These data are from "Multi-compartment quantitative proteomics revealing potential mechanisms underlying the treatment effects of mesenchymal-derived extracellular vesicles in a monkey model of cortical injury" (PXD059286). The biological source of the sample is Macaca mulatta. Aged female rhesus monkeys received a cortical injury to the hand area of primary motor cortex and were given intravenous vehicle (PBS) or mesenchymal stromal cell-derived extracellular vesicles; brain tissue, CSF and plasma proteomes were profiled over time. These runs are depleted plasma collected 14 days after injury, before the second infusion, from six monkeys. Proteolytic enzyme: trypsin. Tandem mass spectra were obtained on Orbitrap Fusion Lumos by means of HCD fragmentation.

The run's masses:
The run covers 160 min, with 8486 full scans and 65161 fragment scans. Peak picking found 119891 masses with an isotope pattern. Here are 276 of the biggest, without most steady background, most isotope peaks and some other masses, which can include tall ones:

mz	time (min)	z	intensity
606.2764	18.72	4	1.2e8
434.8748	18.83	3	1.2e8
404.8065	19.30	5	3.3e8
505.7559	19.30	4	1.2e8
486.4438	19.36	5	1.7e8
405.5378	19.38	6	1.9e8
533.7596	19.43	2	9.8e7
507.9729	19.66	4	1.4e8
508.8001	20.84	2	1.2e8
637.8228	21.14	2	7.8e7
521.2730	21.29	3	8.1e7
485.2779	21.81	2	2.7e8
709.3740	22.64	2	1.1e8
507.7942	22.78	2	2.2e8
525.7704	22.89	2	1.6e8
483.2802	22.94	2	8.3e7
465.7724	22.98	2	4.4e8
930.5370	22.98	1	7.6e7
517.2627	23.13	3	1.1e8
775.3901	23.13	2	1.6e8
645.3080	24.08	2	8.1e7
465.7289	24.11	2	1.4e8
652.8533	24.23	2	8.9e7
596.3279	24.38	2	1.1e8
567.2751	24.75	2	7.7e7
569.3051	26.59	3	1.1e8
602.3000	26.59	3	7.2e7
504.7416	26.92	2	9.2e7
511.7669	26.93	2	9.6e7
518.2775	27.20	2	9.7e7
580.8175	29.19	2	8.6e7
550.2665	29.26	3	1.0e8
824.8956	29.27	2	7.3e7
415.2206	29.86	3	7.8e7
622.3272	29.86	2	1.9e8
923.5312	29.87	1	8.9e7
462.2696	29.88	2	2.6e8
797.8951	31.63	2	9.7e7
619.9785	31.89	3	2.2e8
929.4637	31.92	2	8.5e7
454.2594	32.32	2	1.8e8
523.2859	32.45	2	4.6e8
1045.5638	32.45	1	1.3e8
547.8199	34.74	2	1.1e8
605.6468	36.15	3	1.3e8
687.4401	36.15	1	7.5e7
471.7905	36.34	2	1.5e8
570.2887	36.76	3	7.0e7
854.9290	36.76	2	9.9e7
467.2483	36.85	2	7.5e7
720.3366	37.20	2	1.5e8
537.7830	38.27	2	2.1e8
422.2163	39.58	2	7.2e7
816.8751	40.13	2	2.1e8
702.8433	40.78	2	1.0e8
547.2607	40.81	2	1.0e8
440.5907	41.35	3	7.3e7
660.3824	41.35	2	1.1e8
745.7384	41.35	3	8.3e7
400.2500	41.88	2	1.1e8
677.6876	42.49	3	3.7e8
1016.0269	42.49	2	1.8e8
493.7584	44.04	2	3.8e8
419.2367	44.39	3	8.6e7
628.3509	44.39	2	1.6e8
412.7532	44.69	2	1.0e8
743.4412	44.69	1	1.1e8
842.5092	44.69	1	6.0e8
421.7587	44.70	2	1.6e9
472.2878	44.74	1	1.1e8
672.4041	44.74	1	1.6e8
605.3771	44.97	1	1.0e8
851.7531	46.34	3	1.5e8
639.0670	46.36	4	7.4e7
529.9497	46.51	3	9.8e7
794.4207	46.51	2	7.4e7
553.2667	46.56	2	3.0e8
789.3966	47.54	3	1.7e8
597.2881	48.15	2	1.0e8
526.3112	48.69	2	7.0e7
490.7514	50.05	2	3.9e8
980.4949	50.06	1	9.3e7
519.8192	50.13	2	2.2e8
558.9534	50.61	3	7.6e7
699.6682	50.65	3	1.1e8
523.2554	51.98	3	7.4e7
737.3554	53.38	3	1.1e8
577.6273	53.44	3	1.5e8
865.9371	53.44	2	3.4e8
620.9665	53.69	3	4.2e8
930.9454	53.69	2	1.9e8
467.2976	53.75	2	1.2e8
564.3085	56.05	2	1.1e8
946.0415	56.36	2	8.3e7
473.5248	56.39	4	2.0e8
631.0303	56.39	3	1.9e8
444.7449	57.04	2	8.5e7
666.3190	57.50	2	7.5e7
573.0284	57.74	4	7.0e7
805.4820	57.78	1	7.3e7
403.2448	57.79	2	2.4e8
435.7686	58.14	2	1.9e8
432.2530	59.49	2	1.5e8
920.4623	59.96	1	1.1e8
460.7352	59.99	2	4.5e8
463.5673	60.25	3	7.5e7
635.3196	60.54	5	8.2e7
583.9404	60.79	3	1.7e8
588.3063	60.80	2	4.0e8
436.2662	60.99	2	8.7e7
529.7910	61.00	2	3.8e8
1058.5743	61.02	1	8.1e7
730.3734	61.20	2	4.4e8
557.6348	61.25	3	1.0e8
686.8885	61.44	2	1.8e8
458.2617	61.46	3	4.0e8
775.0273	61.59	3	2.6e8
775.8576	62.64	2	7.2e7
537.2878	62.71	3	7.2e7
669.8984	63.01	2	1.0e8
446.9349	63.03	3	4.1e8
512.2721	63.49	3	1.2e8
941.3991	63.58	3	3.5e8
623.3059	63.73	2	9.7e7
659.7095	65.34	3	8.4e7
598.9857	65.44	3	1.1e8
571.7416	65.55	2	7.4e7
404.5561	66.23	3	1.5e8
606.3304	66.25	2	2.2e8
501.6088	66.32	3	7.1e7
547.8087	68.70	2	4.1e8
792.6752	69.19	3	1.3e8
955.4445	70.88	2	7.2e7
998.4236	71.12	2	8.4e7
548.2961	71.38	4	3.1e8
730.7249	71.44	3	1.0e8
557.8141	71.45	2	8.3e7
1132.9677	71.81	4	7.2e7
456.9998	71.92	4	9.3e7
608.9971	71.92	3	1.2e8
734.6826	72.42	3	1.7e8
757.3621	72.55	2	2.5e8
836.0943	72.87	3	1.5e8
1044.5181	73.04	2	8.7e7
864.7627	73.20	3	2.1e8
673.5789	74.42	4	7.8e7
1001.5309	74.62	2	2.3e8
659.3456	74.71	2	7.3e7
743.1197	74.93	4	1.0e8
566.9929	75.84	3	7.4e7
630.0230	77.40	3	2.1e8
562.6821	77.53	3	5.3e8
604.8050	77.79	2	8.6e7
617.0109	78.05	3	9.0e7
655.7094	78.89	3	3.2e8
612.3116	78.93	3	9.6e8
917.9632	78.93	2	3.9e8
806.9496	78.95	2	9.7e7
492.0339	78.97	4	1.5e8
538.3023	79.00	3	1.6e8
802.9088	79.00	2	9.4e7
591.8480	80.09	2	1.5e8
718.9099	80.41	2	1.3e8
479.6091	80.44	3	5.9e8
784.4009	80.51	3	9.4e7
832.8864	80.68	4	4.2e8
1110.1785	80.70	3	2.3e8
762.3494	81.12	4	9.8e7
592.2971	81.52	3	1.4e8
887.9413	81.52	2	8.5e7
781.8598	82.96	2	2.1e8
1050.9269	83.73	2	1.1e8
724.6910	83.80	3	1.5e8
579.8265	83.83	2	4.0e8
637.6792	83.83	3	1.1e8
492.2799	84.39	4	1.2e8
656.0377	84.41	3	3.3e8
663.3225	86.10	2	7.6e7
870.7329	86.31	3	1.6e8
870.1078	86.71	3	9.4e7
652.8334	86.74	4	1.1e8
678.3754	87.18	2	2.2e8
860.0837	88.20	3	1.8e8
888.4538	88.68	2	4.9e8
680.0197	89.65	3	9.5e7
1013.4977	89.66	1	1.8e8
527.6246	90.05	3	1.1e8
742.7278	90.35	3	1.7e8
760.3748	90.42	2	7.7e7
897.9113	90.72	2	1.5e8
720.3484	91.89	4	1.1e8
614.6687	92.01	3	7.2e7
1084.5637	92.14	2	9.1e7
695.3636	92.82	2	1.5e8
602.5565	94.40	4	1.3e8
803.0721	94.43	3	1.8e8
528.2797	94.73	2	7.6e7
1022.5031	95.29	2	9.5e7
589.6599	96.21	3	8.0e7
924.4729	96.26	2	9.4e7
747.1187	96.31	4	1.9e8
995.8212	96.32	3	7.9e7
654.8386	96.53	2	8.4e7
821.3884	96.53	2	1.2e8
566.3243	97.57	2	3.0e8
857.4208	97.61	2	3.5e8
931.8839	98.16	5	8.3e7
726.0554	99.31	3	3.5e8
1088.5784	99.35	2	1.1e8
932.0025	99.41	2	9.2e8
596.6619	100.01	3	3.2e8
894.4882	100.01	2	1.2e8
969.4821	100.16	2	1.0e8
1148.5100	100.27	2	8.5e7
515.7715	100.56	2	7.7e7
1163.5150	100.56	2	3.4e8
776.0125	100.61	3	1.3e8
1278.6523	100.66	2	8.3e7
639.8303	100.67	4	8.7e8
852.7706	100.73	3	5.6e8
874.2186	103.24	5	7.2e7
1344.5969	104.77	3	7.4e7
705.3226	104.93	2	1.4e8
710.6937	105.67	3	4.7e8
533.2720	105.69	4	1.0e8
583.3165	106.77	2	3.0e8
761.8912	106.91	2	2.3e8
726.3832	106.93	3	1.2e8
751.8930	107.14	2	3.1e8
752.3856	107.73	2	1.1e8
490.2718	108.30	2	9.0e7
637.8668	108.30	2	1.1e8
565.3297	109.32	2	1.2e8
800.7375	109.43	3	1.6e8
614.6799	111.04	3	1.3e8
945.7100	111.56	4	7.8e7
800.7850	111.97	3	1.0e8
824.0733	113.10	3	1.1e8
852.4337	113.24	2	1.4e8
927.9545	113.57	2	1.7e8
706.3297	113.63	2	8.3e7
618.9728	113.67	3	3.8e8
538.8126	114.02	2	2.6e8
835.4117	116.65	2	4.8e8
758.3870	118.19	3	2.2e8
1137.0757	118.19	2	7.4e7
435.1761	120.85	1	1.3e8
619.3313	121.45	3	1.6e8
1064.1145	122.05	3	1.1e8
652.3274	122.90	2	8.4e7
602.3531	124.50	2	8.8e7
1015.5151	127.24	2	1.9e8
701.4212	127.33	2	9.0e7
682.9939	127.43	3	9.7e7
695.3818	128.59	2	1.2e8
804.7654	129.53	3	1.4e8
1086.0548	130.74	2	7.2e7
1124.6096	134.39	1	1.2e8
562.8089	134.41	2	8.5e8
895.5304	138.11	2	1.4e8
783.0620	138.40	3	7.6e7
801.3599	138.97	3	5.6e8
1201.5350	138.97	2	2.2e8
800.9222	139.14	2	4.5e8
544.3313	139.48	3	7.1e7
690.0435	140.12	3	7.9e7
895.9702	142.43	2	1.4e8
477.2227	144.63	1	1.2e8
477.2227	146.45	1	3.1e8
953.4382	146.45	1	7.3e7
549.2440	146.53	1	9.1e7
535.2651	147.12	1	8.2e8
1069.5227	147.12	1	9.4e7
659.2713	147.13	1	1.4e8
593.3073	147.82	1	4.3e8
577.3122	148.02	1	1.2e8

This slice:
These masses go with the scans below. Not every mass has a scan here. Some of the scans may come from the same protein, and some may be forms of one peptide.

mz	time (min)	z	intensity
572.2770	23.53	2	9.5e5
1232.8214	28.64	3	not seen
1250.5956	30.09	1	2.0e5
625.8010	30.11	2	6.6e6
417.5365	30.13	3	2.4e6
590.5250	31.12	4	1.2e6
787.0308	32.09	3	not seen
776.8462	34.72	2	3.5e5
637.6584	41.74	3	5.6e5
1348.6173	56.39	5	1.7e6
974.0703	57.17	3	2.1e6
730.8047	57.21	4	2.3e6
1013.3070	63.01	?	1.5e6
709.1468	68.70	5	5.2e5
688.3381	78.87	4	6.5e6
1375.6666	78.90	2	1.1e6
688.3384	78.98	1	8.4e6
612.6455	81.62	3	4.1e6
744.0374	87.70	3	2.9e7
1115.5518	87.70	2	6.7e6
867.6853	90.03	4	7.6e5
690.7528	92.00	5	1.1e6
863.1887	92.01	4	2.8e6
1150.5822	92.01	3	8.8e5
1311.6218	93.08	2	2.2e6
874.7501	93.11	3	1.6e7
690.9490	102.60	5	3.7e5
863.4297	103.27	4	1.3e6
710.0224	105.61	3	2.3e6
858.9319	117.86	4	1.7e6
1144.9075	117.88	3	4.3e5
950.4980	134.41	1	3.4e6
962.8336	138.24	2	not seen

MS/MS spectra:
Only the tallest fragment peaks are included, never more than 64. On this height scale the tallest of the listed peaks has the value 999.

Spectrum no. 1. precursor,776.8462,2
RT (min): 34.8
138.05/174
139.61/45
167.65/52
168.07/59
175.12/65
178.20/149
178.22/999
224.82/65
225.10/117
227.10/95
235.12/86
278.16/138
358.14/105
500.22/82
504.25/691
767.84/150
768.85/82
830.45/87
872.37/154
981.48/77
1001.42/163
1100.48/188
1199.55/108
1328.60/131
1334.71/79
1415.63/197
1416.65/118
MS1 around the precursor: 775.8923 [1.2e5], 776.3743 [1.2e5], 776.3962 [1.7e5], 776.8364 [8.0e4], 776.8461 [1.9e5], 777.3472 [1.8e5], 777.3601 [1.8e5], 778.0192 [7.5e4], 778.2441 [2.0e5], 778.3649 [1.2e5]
Proposed sequence: HSEVVEYYC(cam)NPR
ID confidence: confident, 99%
Protein: a variant or close relative of Complement factor H (CFH, H9H3P6)
Ion assignments: y11 at 1415.63, y8 at 1100.48, y7 at 1001.42, y6 at 872.37, precursor-H2O^2 at 767.84, y10 at 1328.60, b2 at 225.10, y9 at 1199.55, y1 at 175.12

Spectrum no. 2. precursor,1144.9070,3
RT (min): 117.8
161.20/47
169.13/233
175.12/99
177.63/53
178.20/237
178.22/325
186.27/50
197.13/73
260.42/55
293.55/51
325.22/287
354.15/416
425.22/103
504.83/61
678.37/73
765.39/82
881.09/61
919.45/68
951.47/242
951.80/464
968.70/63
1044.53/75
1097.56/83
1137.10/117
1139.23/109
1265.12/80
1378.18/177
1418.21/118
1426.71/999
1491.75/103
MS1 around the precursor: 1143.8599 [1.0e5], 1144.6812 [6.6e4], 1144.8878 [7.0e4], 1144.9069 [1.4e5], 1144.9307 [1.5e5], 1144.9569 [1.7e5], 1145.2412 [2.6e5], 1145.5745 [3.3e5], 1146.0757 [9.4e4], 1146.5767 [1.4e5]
Proposed sequence: C(pyrocam)LPVKPPENGKIISGAMEPDREYYFGQVVR
ID confidence: unlikely, 35%
Protein: Complement factor H (CFH, H9H3P6), if the peptide is right
Ion assignments: y25^2 at 1426.71, b3 at 354.15, internal PVK at 325.22, internal PV-CO at 169.13, y24^2 at 1378.18, y25-NH3^2 at 1418.21, precursor-NH3^3 at 1139.23, y1 at 175.12, y22^2 at 1265.12, b6 at 678.37, internal PV at 197.13

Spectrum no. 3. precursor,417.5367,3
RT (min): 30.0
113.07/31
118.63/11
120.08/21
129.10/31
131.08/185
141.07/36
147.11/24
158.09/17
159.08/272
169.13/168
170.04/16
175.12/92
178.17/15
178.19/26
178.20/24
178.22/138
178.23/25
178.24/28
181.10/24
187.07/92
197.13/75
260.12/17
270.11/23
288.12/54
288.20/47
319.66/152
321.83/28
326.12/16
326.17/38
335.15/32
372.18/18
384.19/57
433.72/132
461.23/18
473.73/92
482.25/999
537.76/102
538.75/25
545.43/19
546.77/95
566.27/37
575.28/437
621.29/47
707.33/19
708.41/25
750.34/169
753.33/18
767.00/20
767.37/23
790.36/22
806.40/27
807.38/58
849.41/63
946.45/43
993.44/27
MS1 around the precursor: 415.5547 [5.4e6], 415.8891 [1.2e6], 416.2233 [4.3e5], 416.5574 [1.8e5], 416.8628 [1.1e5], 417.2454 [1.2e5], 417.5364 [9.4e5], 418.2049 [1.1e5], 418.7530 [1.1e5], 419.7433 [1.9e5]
Proposed sequence: TGEPVEFRC(cam)R
ID confidence: confident, 99%
Protein: a variant or close relative of Complement factor H (CFH, H9H3P6)
Ion assignments: y7^2 at 482.25, y9^2 at 575.28, b2 at 159.08, a2 at 131.08, y5-NH3 at 750.34, internal PV-CO at 169.13, y4^2 at 319.66, y6^2 at 433.72, y8-H2O^2 at 537.76, y8^2 at 546.77, y1 at 175.12, internal GE at 187.07, y7-NH3^2 at 473.73, internal PV at 197.13, y6-NH3 at 849.41, y5^2 at 384.19, b3 at 288.12, y4-NH3 at 621.29, y7-NH3 at 946.45, internal EPV at 326.17, y9-H2O^2 at 566.27, b2-H2O at 141.07, y2 at 335.15, y7^3 at 321.83, b9^2 at 538.75, y5 at 767.37, b3-H2O at 270.11, imm. F at 120.08, a3 at 260.12, y1-NH3 at 158.09

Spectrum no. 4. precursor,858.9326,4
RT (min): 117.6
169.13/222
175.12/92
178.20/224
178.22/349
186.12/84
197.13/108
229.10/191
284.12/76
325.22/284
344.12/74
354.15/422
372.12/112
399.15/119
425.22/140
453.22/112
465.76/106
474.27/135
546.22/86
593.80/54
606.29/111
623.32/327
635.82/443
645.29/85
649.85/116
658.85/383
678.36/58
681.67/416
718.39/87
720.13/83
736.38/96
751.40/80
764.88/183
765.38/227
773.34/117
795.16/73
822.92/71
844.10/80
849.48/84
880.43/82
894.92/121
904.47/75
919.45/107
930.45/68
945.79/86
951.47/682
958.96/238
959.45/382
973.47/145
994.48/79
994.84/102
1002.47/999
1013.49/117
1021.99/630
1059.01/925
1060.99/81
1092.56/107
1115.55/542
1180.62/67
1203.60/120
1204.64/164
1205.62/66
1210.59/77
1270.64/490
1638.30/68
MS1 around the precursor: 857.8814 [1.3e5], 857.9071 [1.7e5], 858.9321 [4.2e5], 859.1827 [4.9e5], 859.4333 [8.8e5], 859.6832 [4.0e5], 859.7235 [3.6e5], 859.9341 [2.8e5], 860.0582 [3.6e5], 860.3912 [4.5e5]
Proposed sequence: C(pyrocam)LPVKPPENGKIISGAMEPDREYYFGQVVR
ID confidence: possible, 40%
Protein: Complement factor H (CFH, H9H3P6), if the peptide is right
Ion assignments: y17^2 at 1002.47, b20^2 at 1059.01, y25^3 at 951.47, y19^2 at 1115.55, b3 at 354.15, b12^2 at 658.85, y16^2 M+1 at 959.45, internal PPENGK at 623.32, internal PVK at 325.22, y16^2 at 958.96, y12^2 M+1 at 765.38, internal PV-CO at 169.13, a2 at 229.10, y12^2 at 764.88, a4 at 425.22, y14^2 at 894.92, b11 at 1203.60, b12-H2O^2 at 649.85, b4 at 453.22, internal PV at 197.13, y1 at 175.12, internal GK at 186.12, b8 at 904.47, y15^2 at 930.45, b6 at 678.36, b11-NH3^2 at 593.80

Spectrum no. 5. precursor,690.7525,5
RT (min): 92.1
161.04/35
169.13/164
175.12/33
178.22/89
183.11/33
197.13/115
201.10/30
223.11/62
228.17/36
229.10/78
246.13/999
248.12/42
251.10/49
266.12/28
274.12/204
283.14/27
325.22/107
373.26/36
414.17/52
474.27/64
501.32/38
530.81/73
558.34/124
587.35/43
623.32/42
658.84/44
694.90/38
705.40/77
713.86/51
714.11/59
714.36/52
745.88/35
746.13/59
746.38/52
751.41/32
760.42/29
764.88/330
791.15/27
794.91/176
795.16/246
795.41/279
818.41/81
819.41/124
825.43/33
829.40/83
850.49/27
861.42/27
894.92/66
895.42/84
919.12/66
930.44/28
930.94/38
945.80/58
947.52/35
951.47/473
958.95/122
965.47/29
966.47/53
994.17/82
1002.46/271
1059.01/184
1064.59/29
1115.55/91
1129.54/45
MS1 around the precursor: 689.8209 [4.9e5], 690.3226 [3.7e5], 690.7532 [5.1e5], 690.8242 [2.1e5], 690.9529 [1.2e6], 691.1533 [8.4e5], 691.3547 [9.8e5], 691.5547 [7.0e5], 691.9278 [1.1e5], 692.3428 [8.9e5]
Proposed sequence: C(cam)LPVKPPENGKIISGAMEPDREYYFGQVVR
ID confidence: confident, 99%
Protein: Complement factor H (CFH, H9H3P6)
Ion assignments: a2 at 246.13, y25^3 at 951.47, y12^2 at 764.88, y17^2 at 1002.46, b2 at 274.12, y18^2 at 1059.01, internal PV-CO at 169.13, y5 at 558.34, y16^2 at 958.95, internal PV at 197.13, internal PVK at 325.22, y19^2 at 1115.55, y14^2 M+1 at 895.42, y13^2 at 829.40, y26^3 at 994.17, y6 at 705.40, y24^3 at 919.12, y14^2 at 894.92, y10^2 at 658.84, internal PPENGK at 623.32, y4 at 501.32, y15^2 M+1 at 930.94, internal VK at 228.17, y3 at 373.26, y1 at 175.12, y15^2 at 930.44, b23^3 at 861.42

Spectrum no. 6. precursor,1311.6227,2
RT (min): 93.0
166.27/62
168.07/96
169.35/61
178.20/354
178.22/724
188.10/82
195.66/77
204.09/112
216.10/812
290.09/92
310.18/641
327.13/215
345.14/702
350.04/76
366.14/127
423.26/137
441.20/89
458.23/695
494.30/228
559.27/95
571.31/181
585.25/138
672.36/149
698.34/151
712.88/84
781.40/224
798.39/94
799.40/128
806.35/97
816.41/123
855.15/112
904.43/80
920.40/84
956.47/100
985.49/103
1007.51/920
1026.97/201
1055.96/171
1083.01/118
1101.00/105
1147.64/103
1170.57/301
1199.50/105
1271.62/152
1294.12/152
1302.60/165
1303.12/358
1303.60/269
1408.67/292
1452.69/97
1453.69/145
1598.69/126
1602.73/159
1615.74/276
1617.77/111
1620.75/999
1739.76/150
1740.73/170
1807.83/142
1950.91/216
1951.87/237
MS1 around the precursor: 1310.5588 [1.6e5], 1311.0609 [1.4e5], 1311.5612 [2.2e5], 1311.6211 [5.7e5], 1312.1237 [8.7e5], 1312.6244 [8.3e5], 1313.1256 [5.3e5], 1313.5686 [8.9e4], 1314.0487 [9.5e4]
Proposed sequence: NTEILTGSWPDHTYPEGTEAIYK
ID confidence: confident, 99%
Protein: Complement factor H (CFH, H9H3P6)
Ion assignments: y14 at 1620.75, y9 at 1007.51, b2 at 216.10, b3 at 345.14, b4 at 458.23, y2 at 310.18, precursor-NH3^2 at 1303.12, y10 at 1170.57, y12 at 1408.67, b14 at 1615.74, y4 at 494.30, y7 at 781.40, y17 at 1950.91, b3-H2O at 327.13, b5 at 571.31, b19-H2O^2 at 1055.96, precursor-H2O^2 at 1302.60, y14-H2O at 1602.73, y11 at 1271.62, b6 at 672.36, b13 M+1 at 1453.69, internal PEGTEA at 585.25, y3 at 423.26, b8-NH3 at 799.40, b14-NH3 at 1598.69, b8 at 816.41, y19^2 at 1083.01, b13 at 1452.69, b8-H2O at 798.39, b4-NH3 at 441.20, a2 at 188.10

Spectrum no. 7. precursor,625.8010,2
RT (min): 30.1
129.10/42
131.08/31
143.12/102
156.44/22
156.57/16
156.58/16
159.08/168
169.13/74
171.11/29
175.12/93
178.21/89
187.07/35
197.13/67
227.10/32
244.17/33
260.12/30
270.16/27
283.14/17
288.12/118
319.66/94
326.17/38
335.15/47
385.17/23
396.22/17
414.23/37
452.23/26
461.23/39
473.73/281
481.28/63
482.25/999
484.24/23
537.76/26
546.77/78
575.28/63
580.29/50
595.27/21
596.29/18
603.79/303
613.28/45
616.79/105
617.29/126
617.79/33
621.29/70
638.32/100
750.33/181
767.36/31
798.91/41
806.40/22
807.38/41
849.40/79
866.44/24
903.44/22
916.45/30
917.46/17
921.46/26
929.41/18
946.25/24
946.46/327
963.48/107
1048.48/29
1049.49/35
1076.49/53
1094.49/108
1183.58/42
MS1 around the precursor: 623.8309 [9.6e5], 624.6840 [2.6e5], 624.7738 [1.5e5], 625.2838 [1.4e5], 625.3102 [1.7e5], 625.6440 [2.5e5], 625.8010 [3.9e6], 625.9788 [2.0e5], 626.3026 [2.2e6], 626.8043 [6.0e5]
The same neutral mass as scan 3, at another charge and at about the same time. Recurring here: scan 3's b2, b3, y1, y2, y5, y7^2, y8^2 and y9^2.
Proposed sequence: TGEPVEFRC(cam)R
ID confidence: confident, 99%
Protein: a variant or close relative of Complement factor H (CFH, H9H3P6)
Ion assignments: y7^2 at 482.25, y7-NH3 at 946.46, y7-NH3^2 at 473.73, y5-NH3 at 750.33, b2 at 159.08, precursor-NH3^2 at 617.29, b3 at 288.12, y7 at 963.48, precursor-H2O^2 at 616.79, y4 at 638.32, y1 at 175.12, y6-NH3 at 849.40, y8^2 at 546.77, internal PV-CO at 169.13, y4-NH3 at 621.29, internal PV at 197.13, y9^2 at 575.28, b9 at 1076.49, y2 at 335.15, b6 at 613.28, internal EPV at 326.17, internal GE at 187.07, internal EP at 227.10, a2 at 131.08, y5 at 767.36, a3 at 260.12, b8 at 916.45, y8-H2O^2 at 537.76, y6 at 866.44, b4 at 385.17, b5 at 484.24, b6-H2O at 595.27

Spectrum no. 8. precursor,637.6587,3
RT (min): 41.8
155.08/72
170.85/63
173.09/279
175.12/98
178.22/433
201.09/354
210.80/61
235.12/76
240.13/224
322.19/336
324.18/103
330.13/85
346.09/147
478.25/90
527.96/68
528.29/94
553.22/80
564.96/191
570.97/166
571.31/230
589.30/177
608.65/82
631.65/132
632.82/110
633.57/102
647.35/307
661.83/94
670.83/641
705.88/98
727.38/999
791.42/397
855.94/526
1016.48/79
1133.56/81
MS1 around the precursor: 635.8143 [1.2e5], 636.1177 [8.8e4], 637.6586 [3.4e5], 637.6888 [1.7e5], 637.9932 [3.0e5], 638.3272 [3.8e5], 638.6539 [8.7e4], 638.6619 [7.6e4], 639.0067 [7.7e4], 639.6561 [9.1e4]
Proposed sequence: AEEKLYSRTGEPVEFR
ID confidence: confident, 99%
Protein: a variant or close relative of Complement factor H (CFH, H9H3P6)
Ion assignments: y12^2 at 727.38, y11^2 at 670.83, y14^2 at 855.94, y13^2 at 791.42, b2 at 201.09, y2 at 322.19, y5 at 647.35, a2 at 173.09, b5 at 571.31, y10^2 at 589.30, y14^3 at 570.97, precursor-H2O^3 at 631.65, b11^2 at 632.82, y5^2 at 324.18, y1 at 175.12, y11-H2O^2 at 661.83, b3 at 330.13

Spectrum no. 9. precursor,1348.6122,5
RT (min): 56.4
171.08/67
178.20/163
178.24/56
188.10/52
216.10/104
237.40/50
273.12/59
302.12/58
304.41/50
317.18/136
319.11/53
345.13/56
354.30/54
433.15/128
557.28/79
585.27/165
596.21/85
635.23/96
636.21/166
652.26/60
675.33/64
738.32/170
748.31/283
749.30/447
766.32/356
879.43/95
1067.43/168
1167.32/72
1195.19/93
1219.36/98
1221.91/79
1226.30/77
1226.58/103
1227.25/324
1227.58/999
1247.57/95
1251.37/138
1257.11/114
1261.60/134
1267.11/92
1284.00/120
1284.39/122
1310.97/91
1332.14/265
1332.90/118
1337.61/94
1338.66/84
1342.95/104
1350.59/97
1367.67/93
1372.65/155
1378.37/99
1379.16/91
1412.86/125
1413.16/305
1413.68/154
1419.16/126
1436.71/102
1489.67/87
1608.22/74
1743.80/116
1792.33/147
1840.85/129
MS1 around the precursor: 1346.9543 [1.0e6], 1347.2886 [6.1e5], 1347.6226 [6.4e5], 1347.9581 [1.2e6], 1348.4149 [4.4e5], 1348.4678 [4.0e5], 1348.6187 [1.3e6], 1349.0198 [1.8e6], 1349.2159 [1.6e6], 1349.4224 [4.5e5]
Proposed sequence: no confident match

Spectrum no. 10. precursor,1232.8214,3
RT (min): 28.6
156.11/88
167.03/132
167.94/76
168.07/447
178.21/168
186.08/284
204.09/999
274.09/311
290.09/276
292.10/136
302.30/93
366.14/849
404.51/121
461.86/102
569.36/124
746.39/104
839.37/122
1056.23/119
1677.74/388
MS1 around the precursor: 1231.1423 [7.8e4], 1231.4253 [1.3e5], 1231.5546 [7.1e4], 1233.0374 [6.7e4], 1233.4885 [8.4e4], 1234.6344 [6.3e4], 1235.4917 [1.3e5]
Proposed sequence: unassigned

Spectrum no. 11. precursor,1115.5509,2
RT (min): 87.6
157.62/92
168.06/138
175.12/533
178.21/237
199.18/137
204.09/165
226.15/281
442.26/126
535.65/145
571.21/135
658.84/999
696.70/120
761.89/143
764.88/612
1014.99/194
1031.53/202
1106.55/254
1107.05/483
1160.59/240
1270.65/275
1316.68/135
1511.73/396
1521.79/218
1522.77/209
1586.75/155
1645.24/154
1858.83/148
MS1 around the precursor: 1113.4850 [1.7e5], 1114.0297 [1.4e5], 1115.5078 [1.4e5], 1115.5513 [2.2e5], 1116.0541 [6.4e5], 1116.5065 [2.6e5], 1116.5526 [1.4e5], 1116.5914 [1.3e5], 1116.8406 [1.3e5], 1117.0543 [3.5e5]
Compared with scan 5, the neutral mass is about 1219.64 Da lighter. Recurring here: scan 5's y1, y10^2 and y12^2.
Proposed sequence: IISGAMEPDREYYFGQVVR
ID confidence: probable, 90%
Protein: Complement factor H (CFH, H9H3P6)
Ion assignments: y10^2 at 658.84, y12^2 at 764.88, y1 at 175.12, precursor-NH3^2 at 1107.05, y12-NH3 at 1511.73, precursor-H2O^2 at 1106.55, y9 at 1160.59, y8 at 1031.53, a2 at 199.18, y10 at 1316.68, b5 at 442.26

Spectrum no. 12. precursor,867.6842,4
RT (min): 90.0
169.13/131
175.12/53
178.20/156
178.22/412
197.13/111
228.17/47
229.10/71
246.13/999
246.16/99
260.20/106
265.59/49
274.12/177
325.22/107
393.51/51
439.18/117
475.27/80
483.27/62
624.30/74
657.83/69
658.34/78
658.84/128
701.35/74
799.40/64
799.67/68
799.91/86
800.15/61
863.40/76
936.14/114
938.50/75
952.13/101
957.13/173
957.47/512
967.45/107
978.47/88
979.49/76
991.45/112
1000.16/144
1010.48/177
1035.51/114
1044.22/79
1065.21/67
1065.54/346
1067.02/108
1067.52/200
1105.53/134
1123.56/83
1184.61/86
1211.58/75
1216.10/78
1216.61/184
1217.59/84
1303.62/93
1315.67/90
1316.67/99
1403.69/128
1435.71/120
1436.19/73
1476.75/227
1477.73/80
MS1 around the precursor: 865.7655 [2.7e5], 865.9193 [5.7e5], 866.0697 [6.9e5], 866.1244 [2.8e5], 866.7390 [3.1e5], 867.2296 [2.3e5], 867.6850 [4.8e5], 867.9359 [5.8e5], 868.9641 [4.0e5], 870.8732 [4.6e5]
Proposed sequence: C(cam)LPVKPPEN(deam)GKIISGAM(ox)EPDREYYFGQVVR isolated at M+1
ID confidence: likely, 80%
Protein: Complement factor H (CFH, H9H3P6), if the peptide is right
Ion assignments: a2 at 246.13, y25^3 M+1 at 957.47, y28^3 M+1 at 1065.54, b20-NH3^2 at 1067.52, y21^2 M+1 at 1216.61, b2 at 274.12, y17^2 at 1010.48, y25^3 at 957.13, y10^2 at 658.84, internal PPEN(deam) at 439.18, y18^2 at 1067.02, internal PVK at 325.22, y10 at 1316.67, y19^2 at 1123.56, y21^2 at 1216.10, y28^3 at 1065.21, b13^3 at 483.27, y1 at 175.12

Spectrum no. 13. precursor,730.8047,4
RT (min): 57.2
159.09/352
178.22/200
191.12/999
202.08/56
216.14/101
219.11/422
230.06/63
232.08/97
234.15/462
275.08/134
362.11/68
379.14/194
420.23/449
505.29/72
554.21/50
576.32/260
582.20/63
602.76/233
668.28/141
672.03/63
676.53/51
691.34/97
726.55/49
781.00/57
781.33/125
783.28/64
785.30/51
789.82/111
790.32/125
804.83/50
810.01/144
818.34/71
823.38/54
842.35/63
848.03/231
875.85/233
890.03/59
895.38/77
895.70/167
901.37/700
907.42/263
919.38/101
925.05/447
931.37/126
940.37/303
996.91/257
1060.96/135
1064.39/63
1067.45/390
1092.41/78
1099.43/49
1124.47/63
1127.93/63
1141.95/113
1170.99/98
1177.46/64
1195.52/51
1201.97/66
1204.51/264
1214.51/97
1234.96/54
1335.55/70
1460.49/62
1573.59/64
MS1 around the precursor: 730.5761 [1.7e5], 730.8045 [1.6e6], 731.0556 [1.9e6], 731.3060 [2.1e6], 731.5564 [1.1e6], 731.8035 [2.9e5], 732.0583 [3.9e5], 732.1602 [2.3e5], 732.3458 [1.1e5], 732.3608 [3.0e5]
Proposed sequence: FAC(cam)NSGYKIEGDNEMHC(cam)SEDGVWSK
ID confidence: confident, 99%
Protein: Complement factor H (CFH, H9H3P6)
Ion assignments: a2 at 191.12, y23^3 at 901.37, y2 at 234.15, y3 at 420.23, y24^3 at 925.05, b2 at 219.11, y9 at 1067.45, imm. W at 159.09, y16^2 at 940.37, y10 at 1204.51, y8 at 907.42, y5 at 576.32, y17^2 at 996.91, y10^2 at 602.76, y15^2 at 875.85, y22^3 at 848.03, b3 at 379.14, y21^3 at 810.01, y11^2 at 668.28, y18^2 at 1060.96, internal C(cam)N at 275.08, y16-H2O^2 at 931.37, y20^3 M+1 at 781.33, y13^2 M+1 at 790.32, y13^2 at 789.82, y2-H2O at 216.14, y6 at 691.34, internal AC(cam) at 232.08, y21^2 at 1214.51, y11 at 1335.55, internal C(cam)NS at 362.11, b7-NH3 at 783.28, y20^3 at 781.00, internal NS at 202.08, precursor-NH3^4 at 726.55

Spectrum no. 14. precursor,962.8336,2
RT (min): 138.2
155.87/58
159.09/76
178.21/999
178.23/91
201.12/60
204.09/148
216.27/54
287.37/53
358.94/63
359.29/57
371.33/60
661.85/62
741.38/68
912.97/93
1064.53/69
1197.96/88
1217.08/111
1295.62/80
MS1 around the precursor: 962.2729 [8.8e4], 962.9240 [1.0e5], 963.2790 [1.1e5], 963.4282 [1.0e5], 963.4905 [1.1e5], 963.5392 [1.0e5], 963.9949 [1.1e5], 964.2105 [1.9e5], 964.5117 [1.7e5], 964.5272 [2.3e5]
Proposed sequence: no peptide assigned

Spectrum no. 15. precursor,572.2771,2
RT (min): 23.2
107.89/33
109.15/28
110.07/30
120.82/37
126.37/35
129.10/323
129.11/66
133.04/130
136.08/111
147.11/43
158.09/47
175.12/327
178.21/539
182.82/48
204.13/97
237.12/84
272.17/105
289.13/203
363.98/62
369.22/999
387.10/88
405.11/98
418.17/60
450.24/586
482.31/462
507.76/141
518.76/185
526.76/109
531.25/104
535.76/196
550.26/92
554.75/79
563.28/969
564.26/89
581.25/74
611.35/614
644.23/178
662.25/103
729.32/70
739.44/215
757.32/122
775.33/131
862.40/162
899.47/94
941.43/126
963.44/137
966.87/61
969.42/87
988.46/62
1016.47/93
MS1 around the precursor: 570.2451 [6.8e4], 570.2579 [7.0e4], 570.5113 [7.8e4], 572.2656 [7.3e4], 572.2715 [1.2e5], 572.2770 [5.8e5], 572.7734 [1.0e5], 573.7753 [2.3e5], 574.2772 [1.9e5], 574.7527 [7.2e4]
Proposed sequence: EDC(cam)KELPPR
ID confidence: confident, 99%
Protein: Complement factor H (CFH, H9H3P6)
Ion assignments: y3 at 369.22, precursor-H2O^2 at 563.28, y5 at 611.35, y7^2 at 450.24, y4 at 482.31, y1 at 175.12, y6 at 739.44, internal C(cam)K at 289.13, b5-H2O at 644.23, y8^2 at 507.76, b6 at 775.33, imm. C(cam) at 133.04, b6-H2O at 757.32, y2 at 272.17, internal C(cam)KEL at 531.25, b5 at 662.25, b3 at 405.11, y7 at 899.47, b3-H2O at 387.10, internal C(cam)KE at 418.17, y1-NH3 at 158.09

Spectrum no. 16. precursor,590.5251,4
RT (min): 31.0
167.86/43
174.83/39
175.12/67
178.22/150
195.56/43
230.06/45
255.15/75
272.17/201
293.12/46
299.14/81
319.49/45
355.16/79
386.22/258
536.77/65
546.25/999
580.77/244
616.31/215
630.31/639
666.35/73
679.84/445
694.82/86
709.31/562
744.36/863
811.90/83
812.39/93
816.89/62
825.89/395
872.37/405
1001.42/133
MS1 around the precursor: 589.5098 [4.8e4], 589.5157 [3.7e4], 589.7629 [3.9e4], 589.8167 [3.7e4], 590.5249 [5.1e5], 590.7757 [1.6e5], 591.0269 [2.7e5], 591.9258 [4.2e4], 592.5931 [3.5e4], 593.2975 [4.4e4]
Against scan 1, the neutral mass is about 806.39 Da heavier. Shared peaks include that scan's y1, y6 and y7.
Proposed sequence: TKEEYRHSEVVEYYC(cam)NPR
ID confidence: confident, 99%
Protein: a variant or close relative of Complement factor H (CFH, H9H3P6)
Ion assignments: y4 at 546.25, b12^2 at 744.36, b10^2 at 630.31, y5 at 709.31, b11^2 at 679.84, y6 at 872.37, b13^2 at 825.89, y3 at 386.22, b9^2 at 580.77, y2 at 272.17, y7 at 1001.42, y5^2 at 355.16, y2-NH3 at 255.15, y1 at 175.12, b13-H2O^2 at 816.89, internal EY at 293.12

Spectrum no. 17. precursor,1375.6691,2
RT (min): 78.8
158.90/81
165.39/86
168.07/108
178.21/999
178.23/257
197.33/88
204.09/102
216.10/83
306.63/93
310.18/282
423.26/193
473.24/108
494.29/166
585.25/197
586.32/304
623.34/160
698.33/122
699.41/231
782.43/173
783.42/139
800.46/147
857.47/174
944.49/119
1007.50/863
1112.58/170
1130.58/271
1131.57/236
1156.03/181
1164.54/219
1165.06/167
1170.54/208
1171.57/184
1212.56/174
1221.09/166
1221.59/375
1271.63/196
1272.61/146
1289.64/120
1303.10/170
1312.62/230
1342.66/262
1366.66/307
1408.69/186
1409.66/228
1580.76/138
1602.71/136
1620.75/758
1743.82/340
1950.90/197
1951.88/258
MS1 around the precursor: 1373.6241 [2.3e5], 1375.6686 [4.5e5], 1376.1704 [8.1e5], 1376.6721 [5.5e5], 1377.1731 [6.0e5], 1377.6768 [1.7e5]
Compared with scan 6, the neutral mass is about 128.09 Da heavier. Shared peaks include scan 6's y2, y3, y4, y9, y11, y12, y14 and y17. Moved by the same mass: scan 6's b3 to 473.24 (b4 here), b4 to 586.32 (b5 here), b5 to 699.41 (b6 here), b6 to 800.46 (b7 here), b8 to 944.49 (b9 here).
Proposed sequence: KNTEILTGSWPDHTYPEGTEAIYK
ID confidence: confident, 99%
Protein: Complement factor H (CFH, H9H3P6)
Ion assignments: y9 at 1007.50, y14 at 1620.75, b22^2 M+1 at 1221.59, b15 at 1743.82, precursor-H2O^2 at 1366.66, b5 at 586.32, y2 at 310.18, b10 at 1130.58, b12 at 1342.66, b6 at 699.41, b21^2 at 1164.54, internal PEGTEA at 585.25, y17 at 1950.90, y11 at 1271.63, y3 at 423.26, y12 at 1408.69, b21-NH3^2 at 1156.03, b8 at 857.47, b22-NH3^2 at 1212.56, b7-H2O at 782.43, b10-H2O at 1112.58, y23-NH3^2 at 1303.10, y4 at 494.29, b22^2 at 1221.09, y5 at 623.34, b7 at 800.46, b7-NH3 at 783.42, b14 at 1580.76, y14-H2O at 1602.71, b9 at 944.49, b4 at 473.24, internal NT at 216.10

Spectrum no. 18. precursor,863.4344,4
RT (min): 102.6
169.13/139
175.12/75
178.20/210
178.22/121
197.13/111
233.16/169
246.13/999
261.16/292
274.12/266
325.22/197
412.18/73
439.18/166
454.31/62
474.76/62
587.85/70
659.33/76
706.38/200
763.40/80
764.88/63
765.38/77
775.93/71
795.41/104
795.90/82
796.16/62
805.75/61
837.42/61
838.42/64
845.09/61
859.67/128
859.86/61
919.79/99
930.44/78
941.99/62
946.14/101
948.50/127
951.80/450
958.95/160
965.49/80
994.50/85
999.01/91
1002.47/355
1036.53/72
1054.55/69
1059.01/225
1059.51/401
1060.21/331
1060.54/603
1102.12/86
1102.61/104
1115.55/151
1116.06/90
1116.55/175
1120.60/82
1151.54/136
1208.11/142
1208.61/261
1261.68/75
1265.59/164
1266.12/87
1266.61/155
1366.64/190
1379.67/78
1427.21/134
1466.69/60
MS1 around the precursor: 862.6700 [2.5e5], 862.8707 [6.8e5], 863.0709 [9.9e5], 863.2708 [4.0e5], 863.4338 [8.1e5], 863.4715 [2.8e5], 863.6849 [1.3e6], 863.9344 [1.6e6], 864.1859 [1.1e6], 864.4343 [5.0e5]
Compared with scan 5, this peptide measures about 0.98 Da heavier. Shared peaks include scan 5's b2, y1, y12^2, y15^2, y16^2, y17^2, y18^2 and y19^2. Shifted by that mass, divided by the ion's charge: scan 5's y25^3 to 951.80, y26^3 to 994.50.
Proposed sequence: C(cam)LPVKPPEN(deam)GKIISGAMEPDREYYFGQVVR
ID confidence: probable, 85%
Protein: Complement factor H (CFH, H9H3P6)
Ion assignments: a2 at 246.13, y25^3 at 951.80, b20-NH3^2 at 1059.51, y17^2 at 1002.47, b2 at 274.12, y21^2 M+1 at 1208.61, y18^2 at 1059.01, internal PVK at 325.22, internal PPEN(deam) at 439.18, y16^2 at 958.95, y19^2 at 1115.55, y21^2 at 1208.11, y25^2 at 1427.21, y26^3 at 994.50, y15^2 at 930.44, y12^2 M+1 at 765.38, y1 at 175.12, b9 at 1036.53, y12^2 at 764.88, y21^3 at 805.75, b26-H2O^2 at 1466.69

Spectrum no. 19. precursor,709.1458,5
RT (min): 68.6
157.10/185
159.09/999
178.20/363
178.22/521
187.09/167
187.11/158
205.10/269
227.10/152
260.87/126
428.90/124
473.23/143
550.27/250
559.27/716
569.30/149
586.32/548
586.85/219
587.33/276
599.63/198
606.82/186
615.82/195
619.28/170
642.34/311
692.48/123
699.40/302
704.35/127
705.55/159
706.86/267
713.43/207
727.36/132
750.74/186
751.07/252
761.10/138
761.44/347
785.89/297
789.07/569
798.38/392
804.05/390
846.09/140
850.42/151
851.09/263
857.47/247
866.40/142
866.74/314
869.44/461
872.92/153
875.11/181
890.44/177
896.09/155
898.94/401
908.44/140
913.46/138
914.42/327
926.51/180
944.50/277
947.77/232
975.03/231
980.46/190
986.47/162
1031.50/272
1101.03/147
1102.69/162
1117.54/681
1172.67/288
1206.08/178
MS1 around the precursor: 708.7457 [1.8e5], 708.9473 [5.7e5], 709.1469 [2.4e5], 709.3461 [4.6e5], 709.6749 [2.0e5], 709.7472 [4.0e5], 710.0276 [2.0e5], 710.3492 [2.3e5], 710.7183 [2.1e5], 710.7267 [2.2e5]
Proposed sequence: KNTEILTGSWPDHTYPEGTEAIYKC(cam)RPGYR isolated at M+2
ID confidence: probable, 90%
Protein: Complement factor H (CFH, H9H3P6)
Ion assignments: imm. W at 159.09, b5 at 586.32, y15^2 at 898.94, y20^3 at 804.05, y10^2 at 642.34, b6 at 699.40, y13^2 at 785.89, b9 at 944.50, y11^2 at 706.86, y8^2 at 550.27, b8 at 857.47, y24^3 at 947.77, y15^3 at 599.63, y16^2 at 980.46, y9^2 at 606.82, b9-H2O at 926.51, y15-NH3^2 at 890.44, y14^2 at 850.42, b5-NH3 at 569.30, b4 at 473.23

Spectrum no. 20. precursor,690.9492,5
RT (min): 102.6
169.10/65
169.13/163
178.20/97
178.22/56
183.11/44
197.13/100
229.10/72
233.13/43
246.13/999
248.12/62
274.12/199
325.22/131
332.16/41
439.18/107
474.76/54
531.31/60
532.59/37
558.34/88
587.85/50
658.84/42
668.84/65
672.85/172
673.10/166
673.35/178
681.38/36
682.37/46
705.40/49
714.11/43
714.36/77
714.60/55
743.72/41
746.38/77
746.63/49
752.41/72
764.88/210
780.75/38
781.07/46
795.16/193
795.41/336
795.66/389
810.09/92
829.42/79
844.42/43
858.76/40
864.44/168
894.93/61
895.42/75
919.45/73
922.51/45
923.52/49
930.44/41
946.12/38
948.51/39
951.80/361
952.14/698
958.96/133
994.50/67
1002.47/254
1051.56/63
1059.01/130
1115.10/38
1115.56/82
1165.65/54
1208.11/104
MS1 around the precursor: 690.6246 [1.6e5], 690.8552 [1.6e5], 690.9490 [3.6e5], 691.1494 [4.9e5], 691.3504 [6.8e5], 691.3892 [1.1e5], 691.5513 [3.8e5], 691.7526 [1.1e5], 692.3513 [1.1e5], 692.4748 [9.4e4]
The same neutral mass as scan 18, at another charge and at about the same time. Recurring here: scan 18's y15^2, y16^2, y17^2, y18^2, y19^2, y21^2, y25^3 and y26^3.
Proposed sequence: C(cam)LPVKPPEN(deam)GKIISGAMEPDREYYFGQVVR
ID confidence: likely, 80%
Protein: Complement factor H (CFH, H9H3P6), if the peptide is right
Ion assignments: a2 at 246.13, y25^3 M+1 at 952.14, y25^3 at 951.80, y17^2 at 1002.47, y12^2 at 764.88, b2 at 274.12, y16^2 at 958.96, internal PVK at 325.22, y18^2 at 1059.01, internal PPEN(deam) at 439.18, y21^2 at 1208.11, y5 at 558.34, y19^2 at 1115.56, y14^2 M+1 at 895.42, y24^3 at 919.45, y26^3 at 994.50, y14^2 at 894.93, y6 at 705.40, y10^2 at 658.84, y15^2 at 930.44

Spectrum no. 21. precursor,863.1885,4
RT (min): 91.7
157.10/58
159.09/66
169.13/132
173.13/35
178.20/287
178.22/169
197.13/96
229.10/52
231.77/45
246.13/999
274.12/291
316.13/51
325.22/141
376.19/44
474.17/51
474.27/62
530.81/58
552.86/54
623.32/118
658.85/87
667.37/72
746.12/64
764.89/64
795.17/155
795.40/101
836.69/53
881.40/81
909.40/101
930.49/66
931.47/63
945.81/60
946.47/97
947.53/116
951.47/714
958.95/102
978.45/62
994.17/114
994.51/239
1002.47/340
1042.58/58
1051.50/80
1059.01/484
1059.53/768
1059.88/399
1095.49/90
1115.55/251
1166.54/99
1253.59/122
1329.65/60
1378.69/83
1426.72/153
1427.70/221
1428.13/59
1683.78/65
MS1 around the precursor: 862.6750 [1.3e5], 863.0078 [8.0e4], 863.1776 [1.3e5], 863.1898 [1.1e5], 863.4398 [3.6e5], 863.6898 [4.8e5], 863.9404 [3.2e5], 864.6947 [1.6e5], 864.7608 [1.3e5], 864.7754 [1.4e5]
Same neutral mass as scan 5, at another charge and at about the same time. The peaks in common include scan 5's b2, y12^2, y16^2, y17^2, y18^2, y19^2, y25^3 and y26^3.
Proposed sequence: C(cam)LPVKPPENGKIISGAMEPDREYYFGQVVR
ID confidence: probable, 90%
Protein: Complement factor H (CFH, H9H3P6)
Ion assignments: a2 at 246.13, b28^3 at 1059.53, y25^3 at 951.47, y18^2 at 1059.01, y17^2 at 1002.47, b2 at 274.12, y19^2 at 1115.55, y26^3 M+1 at 994.51, y25^2 at 1426.72, internal PVK at 325.22, internal PV-CO at 169.13, internal PPENGK at 623.32, y26^3 at 994.17, y16^2 at 958.95, internal PV at 197.13, b12^2 at 667.37, y12^2 at 764.89, y23^2 at 1329.65

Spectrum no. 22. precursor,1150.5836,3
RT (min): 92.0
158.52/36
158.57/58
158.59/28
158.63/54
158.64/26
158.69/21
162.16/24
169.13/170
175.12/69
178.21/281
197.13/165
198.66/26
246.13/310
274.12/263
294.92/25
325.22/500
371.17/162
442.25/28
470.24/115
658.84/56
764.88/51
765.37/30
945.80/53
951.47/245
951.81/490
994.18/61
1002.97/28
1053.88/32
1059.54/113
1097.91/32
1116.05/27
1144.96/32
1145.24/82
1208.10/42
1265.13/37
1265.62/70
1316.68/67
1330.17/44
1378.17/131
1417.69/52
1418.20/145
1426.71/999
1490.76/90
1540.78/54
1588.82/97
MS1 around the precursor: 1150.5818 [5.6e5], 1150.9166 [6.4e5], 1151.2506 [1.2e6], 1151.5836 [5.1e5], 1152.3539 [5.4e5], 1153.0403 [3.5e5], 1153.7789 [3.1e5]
Same neutral mass as scan 5, in a different charge state and at about the same time. Recurring here: scan 5's b2, y1, y10^2 and y12^2.
Proposed sequence: C(cam)LPVKPPENGKIISGAMEPDREYYFGQVVR
ID confidence: probable, 90%
Protein: Complement factor H (CFH, H9H3P6)
Ion assignments: y25^2 at 1426.71, internal PVK at 325.22, a2 at 246.13, b2 at 274.12, internal PV-CO at 169.13, internal PV at 197.13, b3 at 371.17, y25-NH3^2 at 1418.20, y24^2 at 1378.17, b4 at 470.24, y28^3 at 1059.54, y28^2 at 1588.82, y26^2 at 1490.76, y22^2 M+1 at 1265.62, y1 at 175.12, y10 at 1316.68, y10^2 at 658.84, y25-H2O^2 at 1417.69, y12^2 at 764.88, y21^2 at 1208.10, y22^2 at 1265.13, a4 at 442.25

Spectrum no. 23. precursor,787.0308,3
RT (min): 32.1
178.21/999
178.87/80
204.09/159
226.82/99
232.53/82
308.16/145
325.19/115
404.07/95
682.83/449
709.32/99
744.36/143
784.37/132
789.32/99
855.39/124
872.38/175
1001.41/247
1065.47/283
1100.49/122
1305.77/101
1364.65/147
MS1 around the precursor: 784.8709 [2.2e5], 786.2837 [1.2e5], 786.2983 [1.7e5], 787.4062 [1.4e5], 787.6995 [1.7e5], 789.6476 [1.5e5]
Same neutral mass as scan 16, at another charge. The peaks in common include that scan's b12^2, y5, y6 and y7.
Proposed sequence: TKEEYRHSEVVEYYC(cam)NPR
ID confidence: probable, 90%
Protein: a variant or close relative of Complement factor H (CFH, H9H3P6)
Ion assignments: y16^2 at 1065.47, y7 at 1001.41, y6 at 872.38, b12^2 at 744.36, y8 at 1100.49, y5 at 709.32

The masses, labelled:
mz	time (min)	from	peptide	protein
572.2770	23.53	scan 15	EDC(cam)KELPPR	CFH
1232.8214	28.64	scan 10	not assigned	-
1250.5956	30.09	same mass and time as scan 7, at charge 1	TGEPVEFRC(cam)R	a variant or close relative of CFH
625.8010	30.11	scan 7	TGEPVEFRC(cam)R	a variant or close relative of CFH
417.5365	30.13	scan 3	TGEPVEFRC(cam)R	a variant or close relative of CFH
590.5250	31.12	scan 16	TKEEYRHSEVVEYYC(cam)NPR	a variant or close relative of CFH
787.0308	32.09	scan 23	TKEEYRHSEVVEYYC(cam)NPR	a variant or close relative of CFH
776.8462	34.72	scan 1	HSEVVEYYC(cam)NPR	a variant or close relative of CFH
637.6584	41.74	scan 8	AEEKLYSRTGEPVEFR	a variant or close relative of CFH
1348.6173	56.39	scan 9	not assigned	-
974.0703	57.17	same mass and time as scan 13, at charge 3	FAC(cam)NSGYKIEGDNEMHC(cam)SEDGVWSK	CFH
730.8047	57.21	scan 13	FAC(cam)NSGYKIEGDNEMHC(cam)SEDGVWSK	CFH
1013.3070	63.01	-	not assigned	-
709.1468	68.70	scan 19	KNTEILTGSWPDHTYPEGTEAIYKC(cam)RPGYR isolated at M+2	CFH
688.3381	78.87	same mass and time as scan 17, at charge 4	KNTEILTGSWPDHTYPEGTEAIYK	CFH
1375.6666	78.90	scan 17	KNTEILTGSWPDHTYPEGTEAIYK	CFH
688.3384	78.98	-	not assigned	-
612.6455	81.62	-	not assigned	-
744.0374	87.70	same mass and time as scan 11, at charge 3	IISGAMEPDREYYFGQVVR	CFH
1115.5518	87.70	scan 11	IISGAMEPDREYYFGQVVR	CFH
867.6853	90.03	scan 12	C(cam)LPVKPPEN(deam)GKIISGAM(ox)EPDREYYFGQVVR isolated at M+1 (uncertain)	CFH, if the peptide is right
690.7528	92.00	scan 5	C(cam)LPVKPPENGKIISGAMEPDREYYFGQVVR	CFH
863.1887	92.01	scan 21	C(cam)LPVKPPENGKIISGAMEPDREYYFGQVVR	CFH
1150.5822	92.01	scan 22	C(cam)LPVKPPENGKIISGAMEPDREYYFGQVVR	CFH
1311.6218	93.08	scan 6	NTEILTGSWPDHTYPEGTEAIYK	CFH
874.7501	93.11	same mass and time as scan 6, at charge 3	NTEILTGSWPDHTYPEGTEAIYK	CFH
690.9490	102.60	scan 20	C(cam)LPVKPPEN(deam)GKIISGAMEPDREYYFGQVVR (uncertain)	CFH, if the peptide is right
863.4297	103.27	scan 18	C(cam)LPVKPPEN(deam)GKIISGAMEPDREYYFGQVVR	CFH
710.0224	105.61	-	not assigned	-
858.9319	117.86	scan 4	C(pyrocam)LPVKPPENGKIISGAMEPDREYYFGQVVR (only a guess)	CFH, if the peptide is right
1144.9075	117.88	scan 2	C(pyrocam)LPVKPPENGKIISGAMEPDREYYFGQVVR (only a guess)	CFH, if the peptide is right
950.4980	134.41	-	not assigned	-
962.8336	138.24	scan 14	not assigned	-

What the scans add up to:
- Scans 1, 3, 5, 6, 7, 8, 11, 13, 15, 16, 17, 18, 19, 21, 22 and 23: 11 peptides of Complement factor H (CFH, H9H3P6) or of its close relatives. Scans 2, 4, 12 and 20 may belong here too.